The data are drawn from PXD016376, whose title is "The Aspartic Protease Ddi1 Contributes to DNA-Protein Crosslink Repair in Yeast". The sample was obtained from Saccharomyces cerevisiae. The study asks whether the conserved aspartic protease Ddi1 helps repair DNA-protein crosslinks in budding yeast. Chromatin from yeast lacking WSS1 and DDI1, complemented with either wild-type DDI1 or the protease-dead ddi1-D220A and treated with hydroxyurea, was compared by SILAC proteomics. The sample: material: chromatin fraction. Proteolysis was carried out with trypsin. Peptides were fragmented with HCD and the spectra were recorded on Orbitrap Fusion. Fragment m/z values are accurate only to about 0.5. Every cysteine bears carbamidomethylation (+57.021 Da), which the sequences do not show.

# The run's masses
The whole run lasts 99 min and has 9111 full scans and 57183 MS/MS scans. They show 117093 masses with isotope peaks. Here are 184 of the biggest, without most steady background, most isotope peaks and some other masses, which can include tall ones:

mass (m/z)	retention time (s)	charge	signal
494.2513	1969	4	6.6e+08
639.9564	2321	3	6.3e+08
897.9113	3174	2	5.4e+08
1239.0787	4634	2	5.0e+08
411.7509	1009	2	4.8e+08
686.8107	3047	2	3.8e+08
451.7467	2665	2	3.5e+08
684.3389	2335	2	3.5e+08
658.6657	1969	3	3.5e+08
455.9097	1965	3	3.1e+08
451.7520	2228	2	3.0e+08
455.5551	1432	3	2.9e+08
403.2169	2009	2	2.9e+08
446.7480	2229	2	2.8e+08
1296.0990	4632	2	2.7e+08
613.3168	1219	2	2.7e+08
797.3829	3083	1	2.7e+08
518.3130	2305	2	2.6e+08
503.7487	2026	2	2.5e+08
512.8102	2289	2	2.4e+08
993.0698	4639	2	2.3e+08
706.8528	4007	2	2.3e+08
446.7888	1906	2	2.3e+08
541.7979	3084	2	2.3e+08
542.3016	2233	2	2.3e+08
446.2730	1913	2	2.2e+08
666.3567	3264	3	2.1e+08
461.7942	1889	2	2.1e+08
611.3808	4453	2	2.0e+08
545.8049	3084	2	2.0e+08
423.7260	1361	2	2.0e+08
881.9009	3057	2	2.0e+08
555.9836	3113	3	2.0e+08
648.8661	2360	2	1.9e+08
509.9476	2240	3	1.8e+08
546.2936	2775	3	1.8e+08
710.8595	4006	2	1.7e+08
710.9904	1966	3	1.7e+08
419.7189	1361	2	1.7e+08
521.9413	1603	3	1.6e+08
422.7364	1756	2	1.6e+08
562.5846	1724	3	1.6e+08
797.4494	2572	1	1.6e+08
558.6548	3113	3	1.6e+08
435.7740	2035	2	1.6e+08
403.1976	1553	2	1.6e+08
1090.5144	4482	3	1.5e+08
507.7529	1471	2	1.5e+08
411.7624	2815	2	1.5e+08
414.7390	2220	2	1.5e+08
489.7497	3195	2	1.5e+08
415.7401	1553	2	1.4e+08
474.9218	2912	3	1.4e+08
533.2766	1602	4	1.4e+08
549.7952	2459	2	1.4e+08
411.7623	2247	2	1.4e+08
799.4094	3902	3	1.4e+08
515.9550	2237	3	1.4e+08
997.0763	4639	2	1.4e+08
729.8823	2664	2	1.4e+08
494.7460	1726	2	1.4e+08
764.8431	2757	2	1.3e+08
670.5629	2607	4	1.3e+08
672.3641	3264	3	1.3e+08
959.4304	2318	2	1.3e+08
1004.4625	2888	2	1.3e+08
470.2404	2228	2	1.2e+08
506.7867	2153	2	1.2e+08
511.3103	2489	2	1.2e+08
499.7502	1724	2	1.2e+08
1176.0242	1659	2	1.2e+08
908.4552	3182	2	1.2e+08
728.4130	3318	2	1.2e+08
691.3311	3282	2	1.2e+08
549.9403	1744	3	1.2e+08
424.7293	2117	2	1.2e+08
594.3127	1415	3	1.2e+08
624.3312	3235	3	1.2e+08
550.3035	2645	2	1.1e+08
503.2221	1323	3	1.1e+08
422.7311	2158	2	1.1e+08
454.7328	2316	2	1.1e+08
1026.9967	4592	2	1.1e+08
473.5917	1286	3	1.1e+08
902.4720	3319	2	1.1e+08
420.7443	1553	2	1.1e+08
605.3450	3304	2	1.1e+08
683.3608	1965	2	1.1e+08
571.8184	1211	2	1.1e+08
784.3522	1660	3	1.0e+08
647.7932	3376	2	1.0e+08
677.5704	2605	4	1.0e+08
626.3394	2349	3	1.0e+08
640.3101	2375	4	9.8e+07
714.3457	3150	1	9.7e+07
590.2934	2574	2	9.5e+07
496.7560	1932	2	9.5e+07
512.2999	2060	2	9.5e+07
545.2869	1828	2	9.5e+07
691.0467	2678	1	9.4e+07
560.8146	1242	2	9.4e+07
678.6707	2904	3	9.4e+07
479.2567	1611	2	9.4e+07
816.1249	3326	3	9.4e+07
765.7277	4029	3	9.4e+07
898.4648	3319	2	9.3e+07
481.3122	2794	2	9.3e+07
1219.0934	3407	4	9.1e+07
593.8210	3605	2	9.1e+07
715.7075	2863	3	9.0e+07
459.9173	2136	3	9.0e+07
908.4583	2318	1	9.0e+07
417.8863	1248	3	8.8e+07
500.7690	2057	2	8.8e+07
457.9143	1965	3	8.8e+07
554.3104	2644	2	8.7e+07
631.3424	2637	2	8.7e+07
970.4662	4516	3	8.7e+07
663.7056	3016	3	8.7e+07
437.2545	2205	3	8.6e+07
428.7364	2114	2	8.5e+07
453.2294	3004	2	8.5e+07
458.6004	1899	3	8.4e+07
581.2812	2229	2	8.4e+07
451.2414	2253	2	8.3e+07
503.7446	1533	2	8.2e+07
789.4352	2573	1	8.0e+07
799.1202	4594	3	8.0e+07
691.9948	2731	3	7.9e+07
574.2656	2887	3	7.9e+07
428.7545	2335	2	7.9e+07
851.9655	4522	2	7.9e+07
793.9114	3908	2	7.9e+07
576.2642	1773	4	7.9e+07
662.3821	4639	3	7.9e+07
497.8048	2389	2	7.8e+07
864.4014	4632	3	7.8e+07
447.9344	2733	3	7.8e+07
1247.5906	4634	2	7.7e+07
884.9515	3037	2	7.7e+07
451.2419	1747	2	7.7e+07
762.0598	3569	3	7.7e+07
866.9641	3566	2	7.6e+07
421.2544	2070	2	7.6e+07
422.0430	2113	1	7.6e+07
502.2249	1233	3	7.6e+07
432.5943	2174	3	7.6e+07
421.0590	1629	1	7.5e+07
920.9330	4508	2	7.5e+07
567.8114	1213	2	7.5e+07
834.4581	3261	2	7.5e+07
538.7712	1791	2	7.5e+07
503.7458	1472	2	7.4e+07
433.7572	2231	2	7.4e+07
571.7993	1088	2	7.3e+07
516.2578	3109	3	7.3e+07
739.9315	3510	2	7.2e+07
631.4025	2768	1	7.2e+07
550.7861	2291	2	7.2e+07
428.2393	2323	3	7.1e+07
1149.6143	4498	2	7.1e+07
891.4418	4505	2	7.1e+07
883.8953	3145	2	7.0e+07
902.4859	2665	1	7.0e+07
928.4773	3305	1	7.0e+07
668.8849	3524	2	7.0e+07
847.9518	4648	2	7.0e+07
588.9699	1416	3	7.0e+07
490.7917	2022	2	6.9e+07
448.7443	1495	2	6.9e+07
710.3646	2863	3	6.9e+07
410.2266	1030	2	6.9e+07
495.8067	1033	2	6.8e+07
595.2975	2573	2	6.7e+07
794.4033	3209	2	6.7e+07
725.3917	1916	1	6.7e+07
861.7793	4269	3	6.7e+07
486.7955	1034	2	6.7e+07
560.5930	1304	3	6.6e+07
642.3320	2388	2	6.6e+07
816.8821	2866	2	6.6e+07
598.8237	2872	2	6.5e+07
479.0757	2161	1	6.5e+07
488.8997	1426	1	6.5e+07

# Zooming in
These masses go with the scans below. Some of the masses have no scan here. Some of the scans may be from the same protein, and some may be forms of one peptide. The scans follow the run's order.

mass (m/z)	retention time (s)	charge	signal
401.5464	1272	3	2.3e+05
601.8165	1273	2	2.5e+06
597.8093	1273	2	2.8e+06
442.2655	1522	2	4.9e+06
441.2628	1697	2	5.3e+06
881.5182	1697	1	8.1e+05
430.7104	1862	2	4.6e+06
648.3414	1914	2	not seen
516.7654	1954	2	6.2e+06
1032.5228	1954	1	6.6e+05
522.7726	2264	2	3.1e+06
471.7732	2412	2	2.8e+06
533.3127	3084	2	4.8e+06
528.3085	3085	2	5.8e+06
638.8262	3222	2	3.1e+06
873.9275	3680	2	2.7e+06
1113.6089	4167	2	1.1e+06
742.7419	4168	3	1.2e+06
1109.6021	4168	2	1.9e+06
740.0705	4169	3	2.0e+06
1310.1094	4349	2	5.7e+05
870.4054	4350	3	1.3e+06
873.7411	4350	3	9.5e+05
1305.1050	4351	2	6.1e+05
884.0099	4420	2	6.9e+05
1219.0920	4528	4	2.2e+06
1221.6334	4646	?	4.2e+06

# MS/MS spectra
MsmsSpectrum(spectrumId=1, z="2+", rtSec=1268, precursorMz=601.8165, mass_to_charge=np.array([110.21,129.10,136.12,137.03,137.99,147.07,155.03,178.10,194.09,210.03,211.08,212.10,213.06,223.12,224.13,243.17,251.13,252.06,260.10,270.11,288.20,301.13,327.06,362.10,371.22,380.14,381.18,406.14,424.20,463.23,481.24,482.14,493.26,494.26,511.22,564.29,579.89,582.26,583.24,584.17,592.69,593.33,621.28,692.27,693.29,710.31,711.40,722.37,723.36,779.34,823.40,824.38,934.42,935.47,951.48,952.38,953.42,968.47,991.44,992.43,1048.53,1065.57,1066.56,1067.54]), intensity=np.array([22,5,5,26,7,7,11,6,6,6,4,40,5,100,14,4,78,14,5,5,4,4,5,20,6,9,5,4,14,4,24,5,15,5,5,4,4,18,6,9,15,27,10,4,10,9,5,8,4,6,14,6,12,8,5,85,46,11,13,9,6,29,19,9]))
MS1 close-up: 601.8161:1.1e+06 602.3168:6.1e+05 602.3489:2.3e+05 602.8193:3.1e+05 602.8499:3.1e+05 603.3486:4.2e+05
Ranked matches:
1) HIELQTGPDGK(+8), probability 0.99
Source protein: Multifunctional protein URA2 (URA2, P07259)
Marked peaks: y1-H2O+ = 137.03 | y1+ = 155.03 | y2-H2O+ = 194.09 | y2+ = 212.10 | a2+ = 223.12 | b2+ = 251.13 | y3+ = 327.06 | b3-H2O+ = 362.10 | b3+ = 380.14 | y4-H2O+ = 406.14 | y4+ = 424.20 | y5-H2O+ = 463.23 | y5+ = 481.24 | y5+ isotope = 482.14 | b4+ = 493.26 | b4+ isotope = 494.26 | y6-H2O+ = 564.29 | y6+ = 582.26 | y6+ isotope = 583.24 | parent-H2O++ = 592.69 | b5+ = 621.28 | y7-H2O+ = 692.27 | y7-NH3+ = 693.29 | y7+ = 710.31 | y7+ isotope = 711.40 | b6+ = 722.37 | b6+ isotope = 723.36 | b7+ = 779.34 | y8+ = 823.40 | y8+ isotope = 824.38 | y9-H2O+ = 934.42 | y9+ = 952.38 | y9+ isotope = 953.42 | b9+ = 991.44 | b9+ isotope = 992.43 | y10+ = 1065.57 | y10+ isotope = 1066.56

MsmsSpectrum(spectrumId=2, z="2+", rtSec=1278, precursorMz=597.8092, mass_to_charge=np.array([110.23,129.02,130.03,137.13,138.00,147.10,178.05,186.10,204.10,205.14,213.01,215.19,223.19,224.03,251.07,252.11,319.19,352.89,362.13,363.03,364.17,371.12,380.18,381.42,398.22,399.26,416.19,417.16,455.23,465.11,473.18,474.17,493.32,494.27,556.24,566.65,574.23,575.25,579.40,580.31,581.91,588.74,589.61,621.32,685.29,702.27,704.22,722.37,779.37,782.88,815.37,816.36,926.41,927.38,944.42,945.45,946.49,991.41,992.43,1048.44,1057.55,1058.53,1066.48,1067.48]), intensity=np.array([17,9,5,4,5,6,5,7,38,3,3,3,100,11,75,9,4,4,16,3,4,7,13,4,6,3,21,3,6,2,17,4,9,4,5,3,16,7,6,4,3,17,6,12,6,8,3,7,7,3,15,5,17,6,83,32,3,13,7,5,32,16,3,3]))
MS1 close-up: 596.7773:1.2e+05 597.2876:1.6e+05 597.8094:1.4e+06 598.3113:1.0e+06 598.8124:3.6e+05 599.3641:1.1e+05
Relative to scan 1, the neutral mass is about 8.01 Da lighter. The peaks in common include scan 1's b2+, b3+, b4+, b5+, b6+, b7+ and b9+. Moved by the same mass: that scan's y1+ to 147.10, y2+ to 204.10, y3+ to 319.19, y4+ to 416.19, y5+ to 473.18.
Ranked matches:
1) HIELQTGPDGK, probability 0.99
Source protein: Multifunctional protein URA2 (URA2, P07259)
Marked peaks: y1-H2O+ = 129.02 | y1+ = 147.10 | y2-H2O+ = 186.10 | y2+ = 204.10 | a2+ = 223.19 | b2+ = 251.07 | y3+ = 319.19 | b3-H2O+ = 362.13 | b3-H2O+ isotope = 363.03 | b3+ = 380.18 | y4-H2O+ = 398.22 | y4+ = 416.19 | y4+ isotope = 417.16 | y5-H2O+ = 455.23 | y5+ = 473.18 | y5+ isotope = 474.17 | b4+ = 493.32 | b4+ isotope = 494.27 | y6-H2O+ = 556.24 | y6+ = 574.23 | y6+ isotope = 575.25 | parent-H2O++ = 588.74 | b5+ = 621.32 | y7-NH3+ = 685.29 | y7+ = 702.27 | b6+ = 722.37 | b7+ = 779.37 | y8+ = 815.37 | y8+ isotope = 816.36 | y9-H2O+ = 926.41 | y9+ = 944.42 | y9+ isotope = 945.45 | b9+ = 991.41 | b9+ isotope = 992.43 | b10+ = 1048.44 | y10+ = 1057.55 | y10+ isotope = 1058.53

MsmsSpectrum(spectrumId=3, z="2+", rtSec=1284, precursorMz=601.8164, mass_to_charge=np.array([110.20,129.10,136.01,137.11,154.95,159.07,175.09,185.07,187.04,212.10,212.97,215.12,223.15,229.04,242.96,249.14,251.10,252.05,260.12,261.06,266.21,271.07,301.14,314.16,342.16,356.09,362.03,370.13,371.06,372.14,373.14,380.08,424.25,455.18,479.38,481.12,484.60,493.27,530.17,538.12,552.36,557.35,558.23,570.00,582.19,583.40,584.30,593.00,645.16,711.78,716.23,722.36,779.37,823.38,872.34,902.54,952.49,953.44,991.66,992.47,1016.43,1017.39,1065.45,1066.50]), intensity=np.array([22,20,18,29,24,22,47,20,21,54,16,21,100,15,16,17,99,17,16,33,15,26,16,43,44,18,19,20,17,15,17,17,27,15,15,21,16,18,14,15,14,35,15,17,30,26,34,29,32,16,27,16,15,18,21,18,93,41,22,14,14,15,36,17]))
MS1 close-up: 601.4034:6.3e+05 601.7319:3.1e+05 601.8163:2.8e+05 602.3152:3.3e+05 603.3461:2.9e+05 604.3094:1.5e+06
The same precursor as scan 1 and at about the same time. The peaks in common include scan 1's y1+, y2+, y4+, y5+, y6+, y8+, y9+ and y10+.
Ranked matches:
1) HIELQTGPDGK(+8), probability 0.99
Source protein: Multifunctional protein URA2 (URA2, P07259)
Marked peaks: y1-H2O+ = 137.11 | y1+ = 154.95 | y2+ = 212.10 | a2+ = 223.15 | b2+ = 251.10 | b3+ = 380.08 | y4+ = 424.25 | y5+ = 481.12 | b4+ = 493.27 | y6+ = 582.19 | parent-H2O++ = 593.00 | b6+ = 722.36 | b7+ = 779.37 | y8+ = 823.38 | y9+ = 952.49 | y9+ isotope = 953.44 | y10+ = 1065.45 | y10+ isotope = 1066.50

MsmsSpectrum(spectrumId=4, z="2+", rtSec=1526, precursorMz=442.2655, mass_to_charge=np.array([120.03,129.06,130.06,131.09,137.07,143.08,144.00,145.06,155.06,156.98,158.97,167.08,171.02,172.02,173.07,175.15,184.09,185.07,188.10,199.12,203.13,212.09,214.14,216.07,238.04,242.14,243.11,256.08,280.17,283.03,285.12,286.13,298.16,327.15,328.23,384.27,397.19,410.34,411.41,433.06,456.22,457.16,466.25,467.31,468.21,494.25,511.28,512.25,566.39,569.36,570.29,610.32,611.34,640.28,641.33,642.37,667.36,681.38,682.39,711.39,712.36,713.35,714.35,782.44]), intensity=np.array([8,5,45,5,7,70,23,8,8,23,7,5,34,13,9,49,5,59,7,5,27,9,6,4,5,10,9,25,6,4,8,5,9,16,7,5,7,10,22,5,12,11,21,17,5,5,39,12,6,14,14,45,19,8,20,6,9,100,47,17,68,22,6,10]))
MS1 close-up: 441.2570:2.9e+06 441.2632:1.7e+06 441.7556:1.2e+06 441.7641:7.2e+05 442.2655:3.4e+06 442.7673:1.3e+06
Ranked matches:
1) TTAVNVIR(+10), probability 0.99
Source protein: Multifunctional protein URA2 (URA2, P07259)
Marked peaks: y1-H2O+ = 167.08 | a2+ = 175.15 | y1+ = 185.07 | b2+ = 203.13 | b3-H2O+ = 256.08 | y2-H2O+ = 280.17 | y2+ = 298.16 | y3+ = 397.19 | y4-NH3+ = 494.25 | y4+ = 511.28 | y4+ isotope = 512.25 | y5+ = 610.32 | y5+ isotope = 611.34 | y6+ = 681.38 | y6+ isotope = 682.39 | y7+ = 782.44

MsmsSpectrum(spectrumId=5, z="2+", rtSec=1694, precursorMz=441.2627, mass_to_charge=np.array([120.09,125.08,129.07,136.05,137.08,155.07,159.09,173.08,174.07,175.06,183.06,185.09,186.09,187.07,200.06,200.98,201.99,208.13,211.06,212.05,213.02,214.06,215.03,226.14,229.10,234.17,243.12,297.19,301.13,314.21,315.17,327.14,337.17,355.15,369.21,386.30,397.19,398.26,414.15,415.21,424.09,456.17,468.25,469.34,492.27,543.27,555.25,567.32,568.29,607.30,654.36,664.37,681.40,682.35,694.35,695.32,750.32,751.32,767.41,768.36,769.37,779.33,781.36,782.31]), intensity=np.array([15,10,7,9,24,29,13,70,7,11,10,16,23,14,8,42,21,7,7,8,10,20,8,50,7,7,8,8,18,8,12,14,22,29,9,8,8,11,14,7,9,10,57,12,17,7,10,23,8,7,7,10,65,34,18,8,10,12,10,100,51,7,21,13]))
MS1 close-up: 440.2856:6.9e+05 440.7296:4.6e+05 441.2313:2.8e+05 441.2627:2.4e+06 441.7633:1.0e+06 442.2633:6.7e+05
Ranked matches:
1) LSNVLEAK(+8), probability 0.99
Source protein: Multifunctional protein URA2 (URA2, P07259)
Marked peaks: y1-H2O+ = 137.08 | y1+ = 155.07 | a2+ = 173.08 | b2-H2O+ = 183.06 | b2+ = 200.98 | y2-H2O+ = 208.13 | y2+ = 226.14 | b3-H2O+ = 297.19 | b3+ = 315.17 | y3-H2O+ = 337.17 | y3+ = 355.15 | b4-NH3+ = 397.19 | b4+ = 414.15 | y4+ = 468.25 | y4+ isotope = 469.34 | y5+ = 567.32 | y5+ isotope = 568.29 | y6-NH3+ = 664.37 | y6+ = 681.40 | y6+ isotope = 682.35 | y7-H2O+ = 750.32 | y7-NH3+ = 751.32 | y7+ = 768.36 | y7+ isotope = 769.37

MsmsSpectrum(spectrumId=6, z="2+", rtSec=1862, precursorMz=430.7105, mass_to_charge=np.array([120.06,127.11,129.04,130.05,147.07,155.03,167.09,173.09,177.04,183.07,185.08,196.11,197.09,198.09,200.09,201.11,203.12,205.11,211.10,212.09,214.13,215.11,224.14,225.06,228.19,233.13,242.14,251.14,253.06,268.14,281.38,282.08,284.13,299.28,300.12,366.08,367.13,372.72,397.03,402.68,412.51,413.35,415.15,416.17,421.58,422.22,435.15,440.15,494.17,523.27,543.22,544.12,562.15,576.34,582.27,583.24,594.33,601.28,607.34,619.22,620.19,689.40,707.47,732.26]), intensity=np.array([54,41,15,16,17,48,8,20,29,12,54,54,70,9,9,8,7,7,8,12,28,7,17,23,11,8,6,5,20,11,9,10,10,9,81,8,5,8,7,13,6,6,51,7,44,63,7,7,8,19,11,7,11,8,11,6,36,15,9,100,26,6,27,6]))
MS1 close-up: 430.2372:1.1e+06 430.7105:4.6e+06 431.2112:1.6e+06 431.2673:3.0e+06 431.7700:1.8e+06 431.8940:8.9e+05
Ranked matches:
1) QLGFDDR(+10), probability 0.99
Source protein: Multifunctional protein URA2 (URA2, P07259)
Marked peaks: imm F = 120.06 | y1-H2O+ = 167.09 | y1+ = 185.08 | a2+ = 214.13 | b2-H2O+ = 224.14 | b2-NH3+ = 225.06 | b2+ = 242.14 | b3-NH3+ or y2-H2O+ = 282.08 | b3+ = 299.28 | y2+ = 300.12 | y3-H2O+ = 397.03 | y3+ = 415.15 | y3+ isotope = 416.17 | parent-H2O++ = 421.58 | b5-H2O+ = 543.22 | y4+ = 562.15 | y5-H2O+ = 601.28 | y5+ = 619.22 | y5+ isotope = 620.19 | y6+ = 732.26

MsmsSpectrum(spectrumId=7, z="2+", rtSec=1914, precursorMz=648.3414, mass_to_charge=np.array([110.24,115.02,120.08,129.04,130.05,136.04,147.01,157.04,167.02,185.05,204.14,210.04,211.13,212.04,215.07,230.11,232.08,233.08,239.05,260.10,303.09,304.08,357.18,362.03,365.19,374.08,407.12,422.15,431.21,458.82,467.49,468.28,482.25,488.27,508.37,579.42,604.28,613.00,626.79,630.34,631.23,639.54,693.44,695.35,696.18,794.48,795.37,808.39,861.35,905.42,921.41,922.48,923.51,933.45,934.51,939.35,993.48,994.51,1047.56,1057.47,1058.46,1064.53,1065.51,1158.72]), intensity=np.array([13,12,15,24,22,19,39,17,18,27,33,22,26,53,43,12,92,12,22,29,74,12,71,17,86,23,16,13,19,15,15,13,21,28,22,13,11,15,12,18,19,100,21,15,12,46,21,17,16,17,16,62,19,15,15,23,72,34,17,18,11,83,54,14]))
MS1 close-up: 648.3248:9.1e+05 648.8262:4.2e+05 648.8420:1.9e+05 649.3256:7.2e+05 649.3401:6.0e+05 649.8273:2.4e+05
Ranked matches:
1) HTQDNVIMPLK, probability 0.99
Source protein: Riboflavin synthase (RIB5, P38145)
Marked peaks: y1-H2O+ = 129.04 | y1+ = 147.01 | a2+ = 211.13 | b2+ = 239.05 | y2+ = 260.10 | y3+ = 357.18 | b4+ = 482.25 | y4+ = 488.27 | parent-H2O++ = 639.54 | b6+ = 695.35 | b7+ = 808.39 | b8-H2O+ = 921.41 | b8+ = 939.35 | y9+ = 1057.47 | y9+ isotope = 1058.46

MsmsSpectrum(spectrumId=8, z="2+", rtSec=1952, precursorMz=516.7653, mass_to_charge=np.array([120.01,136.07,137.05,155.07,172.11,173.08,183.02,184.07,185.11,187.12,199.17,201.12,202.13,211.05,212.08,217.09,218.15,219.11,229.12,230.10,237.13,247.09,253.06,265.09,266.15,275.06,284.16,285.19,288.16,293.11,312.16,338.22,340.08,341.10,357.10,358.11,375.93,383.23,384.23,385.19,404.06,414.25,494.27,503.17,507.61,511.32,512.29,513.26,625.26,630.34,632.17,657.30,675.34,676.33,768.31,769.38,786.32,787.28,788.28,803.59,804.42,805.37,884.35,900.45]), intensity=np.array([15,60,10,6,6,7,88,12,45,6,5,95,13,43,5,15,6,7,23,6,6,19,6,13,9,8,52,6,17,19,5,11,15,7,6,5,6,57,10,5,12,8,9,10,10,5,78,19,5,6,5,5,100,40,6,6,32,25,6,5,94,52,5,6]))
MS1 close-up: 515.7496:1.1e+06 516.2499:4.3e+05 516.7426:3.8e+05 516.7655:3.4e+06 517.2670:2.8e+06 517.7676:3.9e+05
Ranked matches:
1) EVEYEVVR(+10), probability 0.99
Source protein: Multifunctional protein URA2 (URA2, P07259) (or a close relative)
Marked peaks: imm Y = 136.07 | y1+ = 185.11 | a2+ = 201.12 | b2-H2O+ = 211.05 | b2+ = 229.12 | y2+ = 284.16 | y5++ = 338.22 | b3-H2O+ = 340.08 | b3+ = 358.11 | y3+ = 383.23 | y3+ isotope = 384.23 | y4-H2O+ = 494.27 | b4-H2O+ = 503.17 | parent-H2O++ = 507.61 | y4+ = 512.29 | y4+ isotope = 513.26 | b5-H2O+ = 632.17 | y5-H2O+ = 657.30 | y5+ = 675.34 | y5+ isotope = 676.33 | y6+ = 804.42 | y6+ isotope = 805.37

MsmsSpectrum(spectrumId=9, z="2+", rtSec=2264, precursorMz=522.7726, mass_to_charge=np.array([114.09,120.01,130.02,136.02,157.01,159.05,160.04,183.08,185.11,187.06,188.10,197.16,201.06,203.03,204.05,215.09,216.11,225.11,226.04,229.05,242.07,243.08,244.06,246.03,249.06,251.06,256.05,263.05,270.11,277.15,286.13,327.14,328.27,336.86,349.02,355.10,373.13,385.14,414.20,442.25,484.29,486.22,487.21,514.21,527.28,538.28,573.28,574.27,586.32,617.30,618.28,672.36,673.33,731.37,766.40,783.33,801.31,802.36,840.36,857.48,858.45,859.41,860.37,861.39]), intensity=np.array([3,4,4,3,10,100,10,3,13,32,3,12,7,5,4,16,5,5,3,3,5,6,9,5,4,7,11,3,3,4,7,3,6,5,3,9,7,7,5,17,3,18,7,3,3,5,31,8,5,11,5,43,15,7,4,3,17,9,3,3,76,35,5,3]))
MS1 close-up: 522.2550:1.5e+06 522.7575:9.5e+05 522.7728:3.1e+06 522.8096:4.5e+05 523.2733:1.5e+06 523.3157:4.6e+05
Ranked matches:
1) SVGEVMSIGR(+10), probability 0.99
Source protein: Multifunctional protein URA2 (URA2, P07259)
Marked peaks: a2+ = 159.05 | y1+ = 185.11 | b2+ = 187.06 | y2-NH3+ = 225.11 | y2+ = 242.07 | b3+ = 244.06 | b4-H2O+ = 355.10 | b4+ = 373.13 | y4+ = 442.25 | y5+ = 573.28 | y5+ isotope = 574.27 | y6+ = 672.36 | y6+ isotope = 673.33 | y7-H2O+ = 783.33 | y7+ = 801.31 | y7+ isotope = 802.36 | y8-H2O+ = 840.36 | y8+ = 858.45 | y8+ isotope = 859.41

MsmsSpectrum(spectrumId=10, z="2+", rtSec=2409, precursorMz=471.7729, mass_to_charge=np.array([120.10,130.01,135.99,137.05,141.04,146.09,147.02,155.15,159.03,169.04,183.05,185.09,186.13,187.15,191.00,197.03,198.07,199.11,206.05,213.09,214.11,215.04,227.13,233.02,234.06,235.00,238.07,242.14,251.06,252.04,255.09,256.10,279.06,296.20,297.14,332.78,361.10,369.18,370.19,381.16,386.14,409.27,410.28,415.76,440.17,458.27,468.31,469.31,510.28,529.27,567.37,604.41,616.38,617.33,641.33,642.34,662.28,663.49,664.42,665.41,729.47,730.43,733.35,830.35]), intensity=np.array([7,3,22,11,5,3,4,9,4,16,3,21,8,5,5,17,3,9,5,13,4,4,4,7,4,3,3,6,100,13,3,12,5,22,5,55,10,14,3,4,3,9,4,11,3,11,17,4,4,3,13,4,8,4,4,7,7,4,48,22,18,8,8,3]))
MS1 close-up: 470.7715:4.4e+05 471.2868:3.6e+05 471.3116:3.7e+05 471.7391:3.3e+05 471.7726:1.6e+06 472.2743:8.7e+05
Ranked matches:
1) DYPVVITK(+8), probability 0.99
Source protein: Multifunctional protein URA2 (URA2, P07259)
Marked peaks: imm Y = 135.99 | y1+ = 155.15 | a2+ = 251.06 | y2+ = 256.10 | b2+ = 279.06 | y6++ = 332.78 | y3+ = 369.18 | y3+ isotope = 370.19 | y4+ = 468.31 | y4+ isotope = 469.31 | y5+ = 567.37 | y6+ = 664.42 | y6+ isotope = 665.41

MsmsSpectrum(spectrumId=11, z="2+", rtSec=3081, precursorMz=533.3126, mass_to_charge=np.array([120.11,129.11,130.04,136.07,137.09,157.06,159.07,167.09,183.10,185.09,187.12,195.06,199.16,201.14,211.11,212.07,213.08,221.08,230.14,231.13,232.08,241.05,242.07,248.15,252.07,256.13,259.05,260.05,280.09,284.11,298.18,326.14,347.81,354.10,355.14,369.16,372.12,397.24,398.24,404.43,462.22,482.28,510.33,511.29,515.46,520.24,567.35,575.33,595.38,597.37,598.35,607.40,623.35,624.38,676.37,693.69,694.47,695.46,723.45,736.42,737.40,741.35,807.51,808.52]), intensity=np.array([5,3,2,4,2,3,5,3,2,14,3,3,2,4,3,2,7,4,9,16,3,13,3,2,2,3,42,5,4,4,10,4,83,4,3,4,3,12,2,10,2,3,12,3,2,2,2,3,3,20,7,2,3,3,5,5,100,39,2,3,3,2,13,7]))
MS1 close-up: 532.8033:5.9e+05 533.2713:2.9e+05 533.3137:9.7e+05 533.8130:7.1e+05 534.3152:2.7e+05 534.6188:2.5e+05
Ranked matches:
1) EELPSLVLR(+10), probability 0.99
Source protein: Multifunctional protein URA2 (URA2, P07259)
Marked peaks: y1-H2O+ = 167.09 | y1+ = 185.09 | a2+ = 231.13 | b2-H2O+ = 241.05 | b2+ = 259.05 | y2+ = 298.18 | y6++ = 347.81 | b3-H2O+ = 354.10 | b3+ = 372.12 | y3+ = 397.24 | y3+ isotope = 398.24 | y7++ = 404.43 | y4+ = 510.33 | y4+ isotope = 511.29 | y5+ = 597.37 | y5+ isotope = 598.35 | y6-H2O+ = 676.37 | y6+ = 694.47 | y6+ isotope = 695.46 | y7+ = 807.51 | y7+ isotope = 808.52

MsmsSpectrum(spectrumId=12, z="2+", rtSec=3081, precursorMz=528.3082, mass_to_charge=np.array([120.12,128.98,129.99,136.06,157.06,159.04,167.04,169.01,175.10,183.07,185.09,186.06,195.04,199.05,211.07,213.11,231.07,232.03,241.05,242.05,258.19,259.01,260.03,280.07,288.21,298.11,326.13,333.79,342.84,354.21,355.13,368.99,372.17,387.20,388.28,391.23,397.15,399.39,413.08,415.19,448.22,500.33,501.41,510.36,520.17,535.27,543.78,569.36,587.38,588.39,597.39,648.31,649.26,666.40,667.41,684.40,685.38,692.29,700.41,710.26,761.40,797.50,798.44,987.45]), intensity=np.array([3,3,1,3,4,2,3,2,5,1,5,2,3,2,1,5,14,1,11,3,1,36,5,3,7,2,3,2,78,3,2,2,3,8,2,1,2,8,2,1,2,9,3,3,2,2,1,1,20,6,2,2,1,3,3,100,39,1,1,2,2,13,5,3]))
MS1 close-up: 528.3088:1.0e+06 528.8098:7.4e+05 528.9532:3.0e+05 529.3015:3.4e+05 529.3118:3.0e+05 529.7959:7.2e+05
Relative to scan 11, this peptide measures about 10.01 Da lighter. The peaks in common include that scan's b2+ and b3+. Moved by the same mass: scan 11's y1+ to 175.10, y2+ to 288.21, y3+ to 387.20, y4+ to 500.33, y5+ to 587.38.
Ranked matches:
1) EELPSLVLR, probability 0.99
Source protein: Multifunctional protein URA2 (URA2, P07259)
Marked peaks: y1-H2O+ = 157.06 | y1+ = 175.10 | a2+ = 231.07 | b2-H2O+ = 241.05 | b2+ = 259.01 | y2+ = 288.21 | y6++ = 342.84 | b3-H2O+ = 354.21 | b3+ = 372.17 | y3+ = 387.20 | y3+ isotope = 388.28 | y7++ = 399.39 | y4+ = 500.33 | y4+ isotope = 501.41 | y5+ = 587.38 | y5+ isotope = 588.39 | y6-H2O+ = 666.40 | y6+ = 684.40 | y6+ isotope = 685.38 | y7+ = 797.50 | y7+ isotope = 798.44

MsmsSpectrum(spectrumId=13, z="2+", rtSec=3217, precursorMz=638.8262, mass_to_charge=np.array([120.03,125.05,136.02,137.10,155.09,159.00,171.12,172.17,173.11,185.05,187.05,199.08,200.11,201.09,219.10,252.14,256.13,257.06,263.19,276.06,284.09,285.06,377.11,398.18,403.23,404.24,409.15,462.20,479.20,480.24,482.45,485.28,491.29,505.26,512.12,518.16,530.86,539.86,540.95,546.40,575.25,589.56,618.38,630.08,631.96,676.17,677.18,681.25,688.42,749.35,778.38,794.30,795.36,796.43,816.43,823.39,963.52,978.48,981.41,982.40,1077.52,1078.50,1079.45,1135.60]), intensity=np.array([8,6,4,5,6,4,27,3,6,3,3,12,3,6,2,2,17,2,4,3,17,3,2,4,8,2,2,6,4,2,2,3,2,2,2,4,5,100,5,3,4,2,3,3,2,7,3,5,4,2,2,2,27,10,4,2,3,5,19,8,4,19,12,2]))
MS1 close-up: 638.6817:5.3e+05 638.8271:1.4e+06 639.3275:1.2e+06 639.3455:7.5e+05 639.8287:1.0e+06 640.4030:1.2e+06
Ranked matches:
1) VVPWNYDFTK(+8), probability 0.99
Source protein: Multifunctional protein URA2 (URA2, P07259)
Marked peaks: imm F = 120.03 | imm Y = 136.02 | y1-H2O+ = 137.10 | y1+ = 155.09 | imm W = 159.00 | a2+ = 171.12 | b2+ = 199.08 | y2+ = 256.13 | y6++ = 398.18 | y3+ = 403.23 | y3+ isotope = 404.24 | y7++ = 491.29 | y4+ = 518.16 | y8++ = 539.86 | y5+ = 681.25 | y6-NH3+ = 778.38 | y6+ = 795.36 | y6+ isotope = 796.43 | y7+ = 981.41 | y7+ isotope = 982.40 | y8+ = 1078.50 | y8+ isotope = 1079.45

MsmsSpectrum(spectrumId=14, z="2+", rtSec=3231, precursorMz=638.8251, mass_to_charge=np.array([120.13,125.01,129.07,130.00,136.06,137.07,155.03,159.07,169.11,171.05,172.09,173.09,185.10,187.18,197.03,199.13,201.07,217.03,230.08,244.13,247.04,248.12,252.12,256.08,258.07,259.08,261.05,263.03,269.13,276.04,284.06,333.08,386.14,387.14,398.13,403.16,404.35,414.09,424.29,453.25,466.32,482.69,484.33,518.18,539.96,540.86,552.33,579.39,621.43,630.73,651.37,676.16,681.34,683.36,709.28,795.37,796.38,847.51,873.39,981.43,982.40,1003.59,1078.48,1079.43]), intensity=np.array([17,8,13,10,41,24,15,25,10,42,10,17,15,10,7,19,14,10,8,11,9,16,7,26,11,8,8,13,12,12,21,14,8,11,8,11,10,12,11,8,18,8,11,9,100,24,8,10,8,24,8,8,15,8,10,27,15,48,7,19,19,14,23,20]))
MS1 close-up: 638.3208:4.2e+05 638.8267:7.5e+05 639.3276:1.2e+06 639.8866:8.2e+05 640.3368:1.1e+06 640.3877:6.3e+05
Same precursor as scan 13 and at about the same time. Recurring here: scan 13's y3+, y4+, y5+, y6+, y6++, y7+, y8+ and y8++.
Ranked matches:
1) VVPWNYDFTK(+8), probability 0.99
Source protein: Multifunctional protein URA2 (URA2, P07259)
Marked peaks: imm F = 120.13 | imm Y = 136.06 | y1+ = 155.03 | imm W = 159.07 | a2+ = 171.05 | b2+ = 199.13 | y2+ = 256.08 | y6++ = 398.13 | y3+ = 403.16 | y4+ = 518.18 | y8++ = 539.96 | y5+ = 681.34 | y6+ = 795.37 | y6+ isotope = 796.38 | y7+ = 981.43 | y8+ = 1078.48 | y8+ isotope = 1079.43

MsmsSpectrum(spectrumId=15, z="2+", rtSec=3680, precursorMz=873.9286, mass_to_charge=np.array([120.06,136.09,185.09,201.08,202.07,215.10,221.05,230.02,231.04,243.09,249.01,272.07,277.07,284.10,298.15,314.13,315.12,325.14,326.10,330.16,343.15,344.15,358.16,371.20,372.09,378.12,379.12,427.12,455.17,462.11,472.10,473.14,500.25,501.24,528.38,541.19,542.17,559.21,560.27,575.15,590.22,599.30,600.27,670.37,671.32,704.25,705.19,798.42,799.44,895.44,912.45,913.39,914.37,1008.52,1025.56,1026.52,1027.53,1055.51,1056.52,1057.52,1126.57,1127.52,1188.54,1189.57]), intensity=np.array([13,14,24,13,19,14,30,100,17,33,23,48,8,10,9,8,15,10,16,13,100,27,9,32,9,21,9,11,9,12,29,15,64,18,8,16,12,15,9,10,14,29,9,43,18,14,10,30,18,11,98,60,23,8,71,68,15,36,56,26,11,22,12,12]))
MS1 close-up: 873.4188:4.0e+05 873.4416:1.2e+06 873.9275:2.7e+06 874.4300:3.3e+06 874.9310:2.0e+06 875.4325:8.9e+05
Ranked matches:
1) NDLESYLNQAVEVSR(+10), probability 0.99
Source protein: Multifunctional protein URA2 (URA2, P07259)
Marked peaks: imm Y = 136.09 | y1+ = 185.09 | a2+ = 202.07 | b2+ = 230.02 | y2+ = 272.07 | a3+ = 315.12 | b3-H2O+ = 325.14 | b3-NH3+ = 326.10 | b3+ = 343.15 | y3+ = 371.20 | y3+ isotope = 372.09 | b4-NH3+ = 455.17 | b4+ = 472.10 | y4+ = 500.25 | y4+ isotope = 501.24 | b5-H2O+ = 541.19 | b5+ = 559.21 | y5+ = 599.30 | y5+ isotope = 600.27 | y6+ = 670.37 | y6+ isotope = 671.32 | b6-H2O+ = 704.25 | y7+ = 798.42 | y7+ isotope = 799.44 | y8-NH3+ = 895.44 | y8+ = 912.45 | y8+ isotope = 913.39 | y9-NH3+ = 1008.52 | y9+ = 1025.56 | y10+ = 1188.54

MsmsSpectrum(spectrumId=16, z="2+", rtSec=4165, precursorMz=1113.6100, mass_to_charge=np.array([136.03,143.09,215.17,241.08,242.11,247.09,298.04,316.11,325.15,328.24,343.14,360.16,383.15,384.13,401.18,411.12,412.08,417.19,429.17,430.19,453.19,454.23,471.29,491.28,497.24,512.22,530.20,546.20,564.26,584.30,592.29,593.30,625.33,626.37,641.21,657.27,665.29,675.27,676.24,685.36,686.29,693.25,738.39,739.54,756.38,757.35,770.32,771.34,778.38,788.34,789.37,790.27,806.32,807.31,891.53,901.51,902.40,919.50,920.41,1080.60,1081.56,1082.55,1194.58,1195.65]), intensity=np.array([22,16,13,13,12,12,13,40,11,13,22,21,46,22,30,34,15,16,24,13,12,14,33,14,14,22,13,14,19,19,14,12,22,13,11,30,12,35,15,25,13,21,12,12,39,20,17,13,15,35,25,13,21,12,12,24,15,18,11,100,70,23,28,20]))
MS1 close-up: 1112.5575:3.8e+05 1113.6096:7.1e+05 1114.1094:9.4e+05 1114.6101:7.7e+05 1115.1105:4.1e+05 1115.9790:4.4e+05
Ranked matches:
1) EEGIYTILINPNIATIQTSK(+8), probability 0.99
Source protein: Multifunctional protein URA2 (URA2, P07259)
Marked peaks: imm Y = 136.03 | b2-H2O+ = 241.08 | y2+ = 242.11 | b3-H2O+ = 298.04 | b3+ = 316.11 | y3-H2O+ = 325.15 | y3+ = 343.14 | a4+ = 401.18 | b4-H2O+ = 411.12 | b4+ = 429.17 | y4-H2O+ = 453.19 | y4-NH3+ = 454.23 | y4+ = 471.29 | a5+ = 564.26 | y5+ = 584.30 | b5+ = 592.29 | a6+ = 665.29 | b6-H2O+ = 675.27 | b6-H2O+ isotope = 676.24 | y6+ = 685.36 | y6+ isotope = 686.29 | b6+ = 693.25 | y7-H2O+ = 738.39 | y7+ = 756.38 | y7+ isotope = 757.35 | a7+ = 778.38 | b7-H2O+ = 788.34 | b7+ = 806.32 | b7+ isotope = 807.31 | a8+ = 891.53 | b8-H2O+ = 901.51 | b8-H2O+ isotope = 902.40 | b8+ = 919.50 | b8+ isotope = 920.41 | y10+ = 1080.60 | y10+ isotope = 1081.56 | y11+ = 1194.58 | y11+ isotope = 1195.65

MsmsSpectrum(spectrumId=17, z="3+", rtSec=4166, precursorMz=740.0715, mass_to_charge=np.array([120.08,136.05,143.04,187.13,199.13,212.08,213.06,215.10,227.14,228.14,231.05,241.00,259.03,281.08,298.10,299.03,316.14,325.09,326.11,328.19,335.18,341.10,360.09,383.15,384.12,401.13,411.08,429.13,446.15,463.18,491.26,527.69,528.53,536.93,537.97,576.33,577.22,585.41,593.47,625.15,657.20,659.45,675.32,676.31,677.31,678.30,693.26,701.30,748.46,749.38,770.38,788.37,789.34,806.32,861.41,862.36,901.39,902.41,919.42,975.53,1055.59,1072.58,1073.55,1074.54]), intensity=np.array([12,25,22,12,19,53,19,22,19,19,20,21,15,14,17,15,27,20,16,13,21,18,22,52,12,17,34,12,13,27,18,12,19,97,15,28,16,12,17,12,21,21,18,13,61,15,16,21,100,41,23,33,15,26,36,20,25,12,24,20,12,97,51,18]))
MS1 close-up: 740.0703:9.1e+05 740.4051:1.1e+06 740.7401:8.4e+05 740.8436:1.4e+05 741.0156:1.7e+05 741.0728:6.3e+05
Against scan 16, the neutral mass is about 8.01 Da lighter. The peaks in common include scan 16's b3+, b4+, b6+, b7+ and b8+. Moved by the same mass: scan 16's y3+ to 335.18, y4+ to 463.18, y5+ to 576.33, y6+ to 677.31, y7+ to 748.46.
Ranked matches:
1) EEGIYTILINPNIATIQTSK, probability 0.99
Source protein: Multifunctional protein URA2 (URA2, P07259)
Marked peaks: imm Y = 136.05 | a2+ = 231.05 | b2+ = 259.03 | b3-H2O+ = 298.10 | b3+ = 316.14 | y3+ = 335.18 | a4+ = 401.13 | b4-H2O+ = 411.08 | b4+ = 429.13 | y4-NH3+ = 446.15 | y4+ = 463.18 | y10++ = 536.93 | y5+ = 576.33 | y6+ = 677.31 | y6+ isotope = 678.30 | b6+ = 693.26 | y7+ = 748.46 | y7+ isotope = 749.38 | b7-H2O+ = 788.37 | b7-H2O+ isotope = 789.34 | b7+ = 806.32 | y8+ = 861.41 | y8+ isotope = 862.36 | b8-H2O+ = 901.39 | b8-H2O+ isotope = 902.41 | b8+ = 919.42 | y9+ = 975.53 | y10+ = 1072.58 | y10+ isotope = 1073.55

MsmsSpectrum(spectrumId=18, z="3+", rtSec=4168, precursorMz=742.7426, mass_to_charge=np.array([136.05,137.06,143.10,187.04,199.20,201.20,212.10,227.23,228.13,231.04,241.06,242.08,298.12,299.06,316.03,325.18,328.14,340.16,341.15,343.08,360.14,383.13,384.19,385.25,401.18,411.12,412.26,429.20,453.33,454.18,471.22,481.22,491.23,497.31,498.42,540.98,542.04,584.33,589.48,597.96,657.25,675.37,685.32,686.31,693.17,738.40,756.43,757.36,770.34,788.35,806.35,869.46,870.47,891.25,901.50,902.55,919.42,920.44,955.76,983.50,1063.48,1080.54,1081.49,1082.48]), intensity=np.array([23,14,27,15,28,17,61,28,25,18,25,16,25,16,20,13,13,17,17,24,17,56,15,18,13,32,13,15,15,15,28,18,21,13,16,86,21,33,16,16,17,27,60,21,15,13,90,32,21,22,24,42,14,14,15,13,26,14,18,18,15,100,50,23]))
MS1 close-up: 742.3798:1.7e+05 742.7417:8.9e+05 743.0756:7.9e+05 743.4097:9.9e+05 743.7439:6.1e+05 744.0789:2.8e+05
The same neutral mass as scan 16, at another charge and at about the same time. Recurring here: that scan's b8+, y2+, y3+, y4+, y5+, y6+, y7+ and y10+.
Ranked matches:
1) EEGIYTILINPNIATIQTSK(+8), probability 0.99
Source protein: Multifunctional protein URA2 (URA2, P07259)
Marked peaks: imm Y = 136.05 | a2+ = 231.04 | b2-H2O+ = 241.06 | y2+ = 242.08 | b3+ = 316.03 | y3-H2O+ = 325.18 | y3+ = 343.08 | a4+ = 401.18 | b4-H2O+ = 411.12 | b4+ = 429.20 | y4-NH3+ = 454.18 | y4+ = 471.22 | y10++ = 540.98 | y5+ = 584.33 | y11++ = 597.96 | y6+ = 685.32 | y6+ isotope = 686.31 | b6+ = 693.17 | y7-H2O+ = 738.40 | y7+ = 756.43 | y7+ isotope = 757.36 | b7-H2O+ = 788.35 | b7+ = 806.35 | y8+ = 869.46 | y8+ isotope = 870.47 | b8+ = 919.42 | b8+ isotope = 920.44 | y9+ = 983.50 | y10+ = 1080.54 | y10+ isotope = 1081.49

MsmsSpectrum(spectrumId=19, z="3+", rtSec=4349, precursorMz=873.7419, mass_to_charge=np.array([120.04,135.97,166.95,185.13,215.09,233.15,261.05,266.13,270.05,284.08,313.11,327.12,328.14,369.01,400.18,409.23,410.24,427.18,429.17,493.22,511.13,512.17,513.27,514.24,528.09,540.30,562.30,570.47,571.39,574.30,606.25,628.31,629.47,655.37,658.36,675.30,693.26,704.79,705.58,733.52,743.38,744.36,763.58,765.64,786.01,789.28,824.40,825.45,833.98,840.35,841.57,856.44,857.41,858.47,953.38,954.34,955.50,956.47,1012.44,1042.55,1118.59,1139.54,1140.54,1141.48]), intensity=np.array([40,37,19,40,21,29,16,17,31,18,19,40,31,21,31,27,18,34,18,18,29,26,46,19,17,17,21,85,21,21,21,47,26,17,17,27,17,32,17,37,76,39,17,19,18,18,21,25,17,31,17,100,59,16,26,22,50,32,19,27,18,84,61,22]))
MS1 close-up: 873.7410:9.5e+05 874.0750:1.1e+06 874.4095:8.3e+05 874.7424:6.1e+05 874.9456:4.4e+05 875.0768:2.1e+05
Ranked matches:
1) EDYDGLFISNGPGDPSVLDDLSQR(+10), probability 0.99
Source protein: Multifunctional protein URA2 (URA2, P07259)
Marked peaks: imm F = 120.04 | imm Y = 135.97 | y1+ = 185.13 | y2+ = 313.11 | y3+ = 400.18 | y4+ = 513.27 | y4+ isotope = 514.24 | y10++ = 570.47 | y5+ = 628.31 | b6-H2O+ = 675.30 | b6+ = 693.26 | y13++ = 704.79 | y14++ = 733.52 | y6+ = 743.38 | y6+ isotope = 744.36 | b15++ = 789.28 | y16++ = 833.98 | b7+ = 840.35 | y7+ = 856.44 | y7+ isotope = 857.41 | b8+ = 953.38 | y8+ = 955.50 | y8+ isotope = 956.47 | a9+ = 1012.44 | y9+ = 1042.55 | y10+ = 1139.54 | y10+ isotope = 1140.54

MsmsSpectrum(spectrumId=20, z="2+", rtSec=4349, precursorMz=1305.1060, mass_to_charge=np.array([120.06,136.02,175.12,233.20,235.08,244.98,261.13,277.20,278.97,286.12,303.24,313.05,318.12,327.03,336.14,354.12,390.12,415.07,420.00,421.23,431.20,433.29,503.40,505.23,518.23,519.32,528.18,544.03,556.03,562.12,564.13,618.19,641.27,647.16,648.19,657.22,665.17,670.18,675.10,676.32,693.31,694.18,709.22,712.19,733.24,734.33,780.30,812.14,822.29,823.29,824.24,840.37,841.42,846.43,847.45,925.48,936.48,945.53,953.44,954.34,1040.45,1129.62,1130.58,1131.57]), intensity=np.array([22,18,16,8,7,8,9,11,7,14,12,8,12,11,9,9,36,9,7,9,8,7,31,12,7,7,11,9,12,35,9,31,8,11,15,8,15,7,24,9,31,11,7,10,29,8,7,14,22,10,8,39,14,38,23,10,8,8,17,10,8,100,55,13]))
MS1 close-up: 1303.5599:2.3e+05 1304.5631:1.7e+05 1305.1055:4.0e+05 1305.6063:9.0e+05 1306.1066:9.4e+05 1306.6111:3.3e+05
Compared with scan 19, the neutral mass is about 10.01 Da lighter. The peaks in common include scan 19's b6+, b7+ and b8+. Moved by the same mass: scan 19's y1+ to 175.12, y2+ to 303.24, y4+ to 503.40, y5+ to 618.19, y6+ to 733.24.
Ranked matches:
1) EDYDGLFISNGPGDPSVLDDLSQR, probability 0.99
Source protein: Multifunctional protein URA2 (URA2, P07259)
Marked peaks: imm F = 120.06 | imm Y = 136.02 | y1+ = 175.12 | b2+ = 244.98 | y2-NH3+ = 286.12 | y2+ = 303.24 | y3+ or b3-H2O+ = 390.12 | y4+ = 503.40 | b4-H2O+ = 505.23 | b5-H2O+ = 562.12 | y5+ = 618.19 | b6+ = 693.31 | b6+ isotope = 694.18 | y6+ = 733.24 | y6+ isotope = 734.33 | b7-H2O+ = 822.29 | b7-H2O+ isotope = 823.29 | b7+ = 840.37 | b7+ isotope = 841.42 | y7+ = 846.43 | y7+ isotope = 847.45 | a8+ = 925.48 | y8+ = 945.53 | b8+ = 953.44 | b8+ isotope = 954.34 | b9+ = 1040.45 | y10+ = 1129.62 | y10+ isotope = 1130.58

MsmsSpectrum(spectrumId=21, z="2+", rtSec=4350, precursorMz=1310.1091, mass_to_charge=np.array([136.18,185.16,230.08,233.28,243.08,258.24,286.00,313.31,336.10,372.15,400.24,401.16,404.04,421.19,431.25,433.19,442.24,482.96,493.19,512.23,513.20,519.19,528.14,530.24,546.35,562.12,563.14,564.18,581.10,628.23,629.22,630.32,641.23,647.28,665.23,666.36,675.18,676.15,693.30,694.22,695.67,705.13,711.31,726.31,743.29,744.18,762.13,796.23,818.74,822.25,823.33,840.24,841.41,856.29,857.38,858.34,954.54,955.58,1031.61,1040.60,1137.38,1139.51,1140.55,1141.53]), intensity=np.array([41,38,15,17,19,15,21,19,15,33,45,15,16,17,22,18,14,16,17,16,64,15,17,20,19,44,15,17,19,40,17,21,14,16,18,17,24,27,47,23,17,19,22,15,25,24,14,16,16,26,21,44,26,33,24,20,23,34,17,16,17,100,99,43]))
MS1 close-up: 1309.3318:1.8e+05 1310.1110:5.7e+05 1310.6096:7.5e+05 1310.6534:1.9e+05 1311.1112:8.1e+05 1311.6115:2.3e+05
Same neutral mass as scan 19, at another charge and at about the same time. Recurring here: that scan's y2+, y3+, y4+, y5+, y6+, y7+, y8+ and y10+.
Ranked matches:
1) EDYDGLFISNGPGDPSVLDDLSQR(+10), probability 0.99
Source protein: Multifunctional protein URA2 (URA2, P07259)
Marked peaks: imm Y = 136.18 | y1+ = 185.16 | y2+ = 313.31 | y3+ = 400.24 | y3+ isotope = 401.16 | y4+ = 513.20 | b5-H2O+ = 562.12 | b5-H2O+ isotope = 563.14 | y5+ = 628.23 | y5+ isotope = 629.22 | a6+ = 665.23 | b6-H2O+ = 675.18 | b6+ = 693.30 | b6+ isotope = 694.22 | y6-NH3+ = 726.31 | y6+ = 743.29 | b7-H2O+ = 822.25 | b7+ = 840.24 | b7+ isotope = 841.41 | y7+ = 856.29 | y8+ = 955.58 | b10-NH3+ = 1137.38 | y10+ = 1139.51

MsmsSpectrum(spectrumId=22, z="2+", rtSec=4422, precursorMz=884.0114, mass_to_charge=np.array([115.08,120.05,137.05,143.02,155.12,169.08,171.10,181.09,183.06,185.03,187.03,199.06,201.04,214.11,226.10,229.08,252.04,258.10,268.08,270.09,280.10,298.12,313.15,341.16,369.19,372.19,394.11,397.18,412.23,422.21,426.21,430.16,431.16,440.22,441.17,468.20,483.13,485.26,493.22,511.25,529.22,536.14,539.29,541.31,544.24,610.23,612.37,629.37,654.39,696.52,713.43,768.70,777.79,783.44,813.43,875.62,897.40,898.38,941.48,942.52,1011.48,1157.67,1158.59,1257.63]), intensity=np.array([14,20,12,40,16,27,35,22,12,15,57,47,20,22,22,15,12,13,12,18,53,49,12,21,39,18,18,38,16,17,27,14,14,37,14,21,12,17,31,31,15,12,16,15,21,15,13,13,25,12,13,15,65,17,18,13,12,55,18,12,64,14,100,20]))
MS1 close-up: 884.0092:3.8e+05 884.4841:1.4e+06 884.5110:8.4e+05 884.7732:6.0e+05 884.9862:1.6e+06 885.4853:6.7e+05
Ranked matches:
1) IGSNLLDLEVVQFAIK(+8), probability 0.75
Source protein: SWI5-dependent HO expression protein 2 (SHE2, P36068), if the peptide is right
Marked peaks: imm F = 120.05 | y1-H2O+ = 137.05 | a2+ = 143.02 | y1+ = 155.12 | b2+ = 171.10 | b3+ = 258.10 | y2+ = 268.08 | b4+ = 372.19 | b5-NH3+ = 468.20 | b5+ = 485.26 | y6-NH3+ or b7-NH3+ = 696.52 | b7+ or y6+ = 713.43 | y8+ = 941.48 | y8+ isotope = 942.52

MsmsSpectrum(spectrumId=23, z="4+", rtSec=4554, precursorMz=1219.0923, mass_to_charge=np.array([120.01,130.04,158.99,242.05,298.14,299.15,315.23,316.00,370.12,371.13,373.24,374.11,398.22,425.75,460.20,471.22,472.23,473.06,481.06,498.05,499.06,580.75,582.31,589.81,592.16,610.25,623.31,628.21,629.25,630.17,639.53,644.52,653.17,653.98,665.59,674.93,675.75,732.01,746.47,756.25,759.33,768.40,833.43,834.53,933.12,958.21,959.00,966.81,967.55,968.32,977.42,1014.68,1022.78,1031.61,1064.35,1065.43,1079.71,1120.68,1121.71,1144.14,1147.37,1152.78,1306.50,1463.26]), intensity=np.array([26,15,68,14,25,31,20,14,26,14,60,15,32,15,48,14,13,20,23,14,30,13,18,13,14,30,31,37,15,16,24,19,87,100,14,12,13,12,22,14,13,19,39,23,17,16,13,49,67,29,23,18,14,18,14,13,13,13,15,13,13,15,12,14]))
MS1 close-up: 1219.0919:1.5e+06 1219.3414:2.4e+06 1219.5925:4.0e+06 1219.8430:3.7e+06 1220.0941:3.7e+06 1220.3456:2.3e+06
Ranked matches: no confident match

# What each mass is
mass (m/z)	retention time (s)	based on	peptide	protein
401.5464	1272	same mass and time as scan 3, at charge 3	HIELQTGPDGK(+8)	URA2
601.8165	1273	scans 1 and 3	HIELQTGPDGK(+8)	URA2
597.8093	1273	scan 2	HIELQTGPDGK	URA2
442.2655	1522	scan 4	TTAVNVIR(+10)	URA2
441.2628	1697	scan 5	LSNVLEAK(+8)	URA2
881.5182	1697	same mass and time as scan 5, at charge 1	LSNVLEAK(+8)	URA2
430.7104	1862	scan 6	QLGFDDR(+10)	URA2
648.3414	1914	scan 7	HTQDNVIMPLK	RIB5
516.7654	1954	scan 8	EVEYEVVR(+10)	URA2 (or a close relative)
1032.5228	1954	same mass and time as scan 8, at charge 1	EVEYEVVR(+10)	URA2 (or a close relative)
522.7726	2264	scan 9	SVGEVMSIGR(+10)	URA2
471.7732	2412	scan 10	DYPVVITK(+8)	URA2
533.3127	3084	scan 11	EELPSLVLR(+10)	URA2
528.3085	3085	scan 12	EELPSLVLR	URA2
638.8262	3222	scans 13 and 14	VVPWNYDFTK(+8)	URA2
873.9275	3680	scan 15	NDLESYLNQAVEVSR(+10)	URA2
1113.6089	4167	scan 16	EEGIYTILINPNIATIQTSK(+8)	URA2
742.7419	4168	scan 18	EEGIYTILINPNIATIQTSK(+8)	URA2
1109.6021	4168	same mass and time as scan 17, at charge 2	EEGIYTILINPNIATIQTSK	URA2
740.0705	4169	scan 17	EEGIYTILINPNIATIQTSK	URA2
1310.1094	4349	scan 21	EDYDGLFISNGPGDPSVLDDLSQR(+10)	URA2
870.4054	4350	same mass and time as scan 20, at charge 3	EDYDGLFISNGPGDPSVLDDLSQR	URA2
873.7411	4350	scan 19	EDYDGLFISNGPGDPSVLDDLSQR(+10)	URA2
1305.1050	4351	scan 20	EDYDGLFISNGPGDPSVLDDLSQR	URA2
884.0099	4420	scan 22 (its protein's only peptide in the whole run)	IGSNLLDLEVVQFAIK(+8) (uncertain)	SHE2, if the peptide is right (rests on one peptide)
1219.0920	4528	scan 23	unknown	-
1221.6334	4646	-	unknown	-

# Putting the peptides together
- Scans 1, 2, 3, 4, 5, 6, 8, 9, 10, 11, 12, 13, 14, 15, 16, 17, 18, 19, 20 and 21: 12 peptides of Multifunctional protein URA2 (URA2, P07259). These scans cover residues 215-225, 253-294, 470-489, 642-649, 693-700, 805-814, 903-911, 915-921 and 1152-1174 of its 2214 residues. 1 of the peptides could also come from a close relative.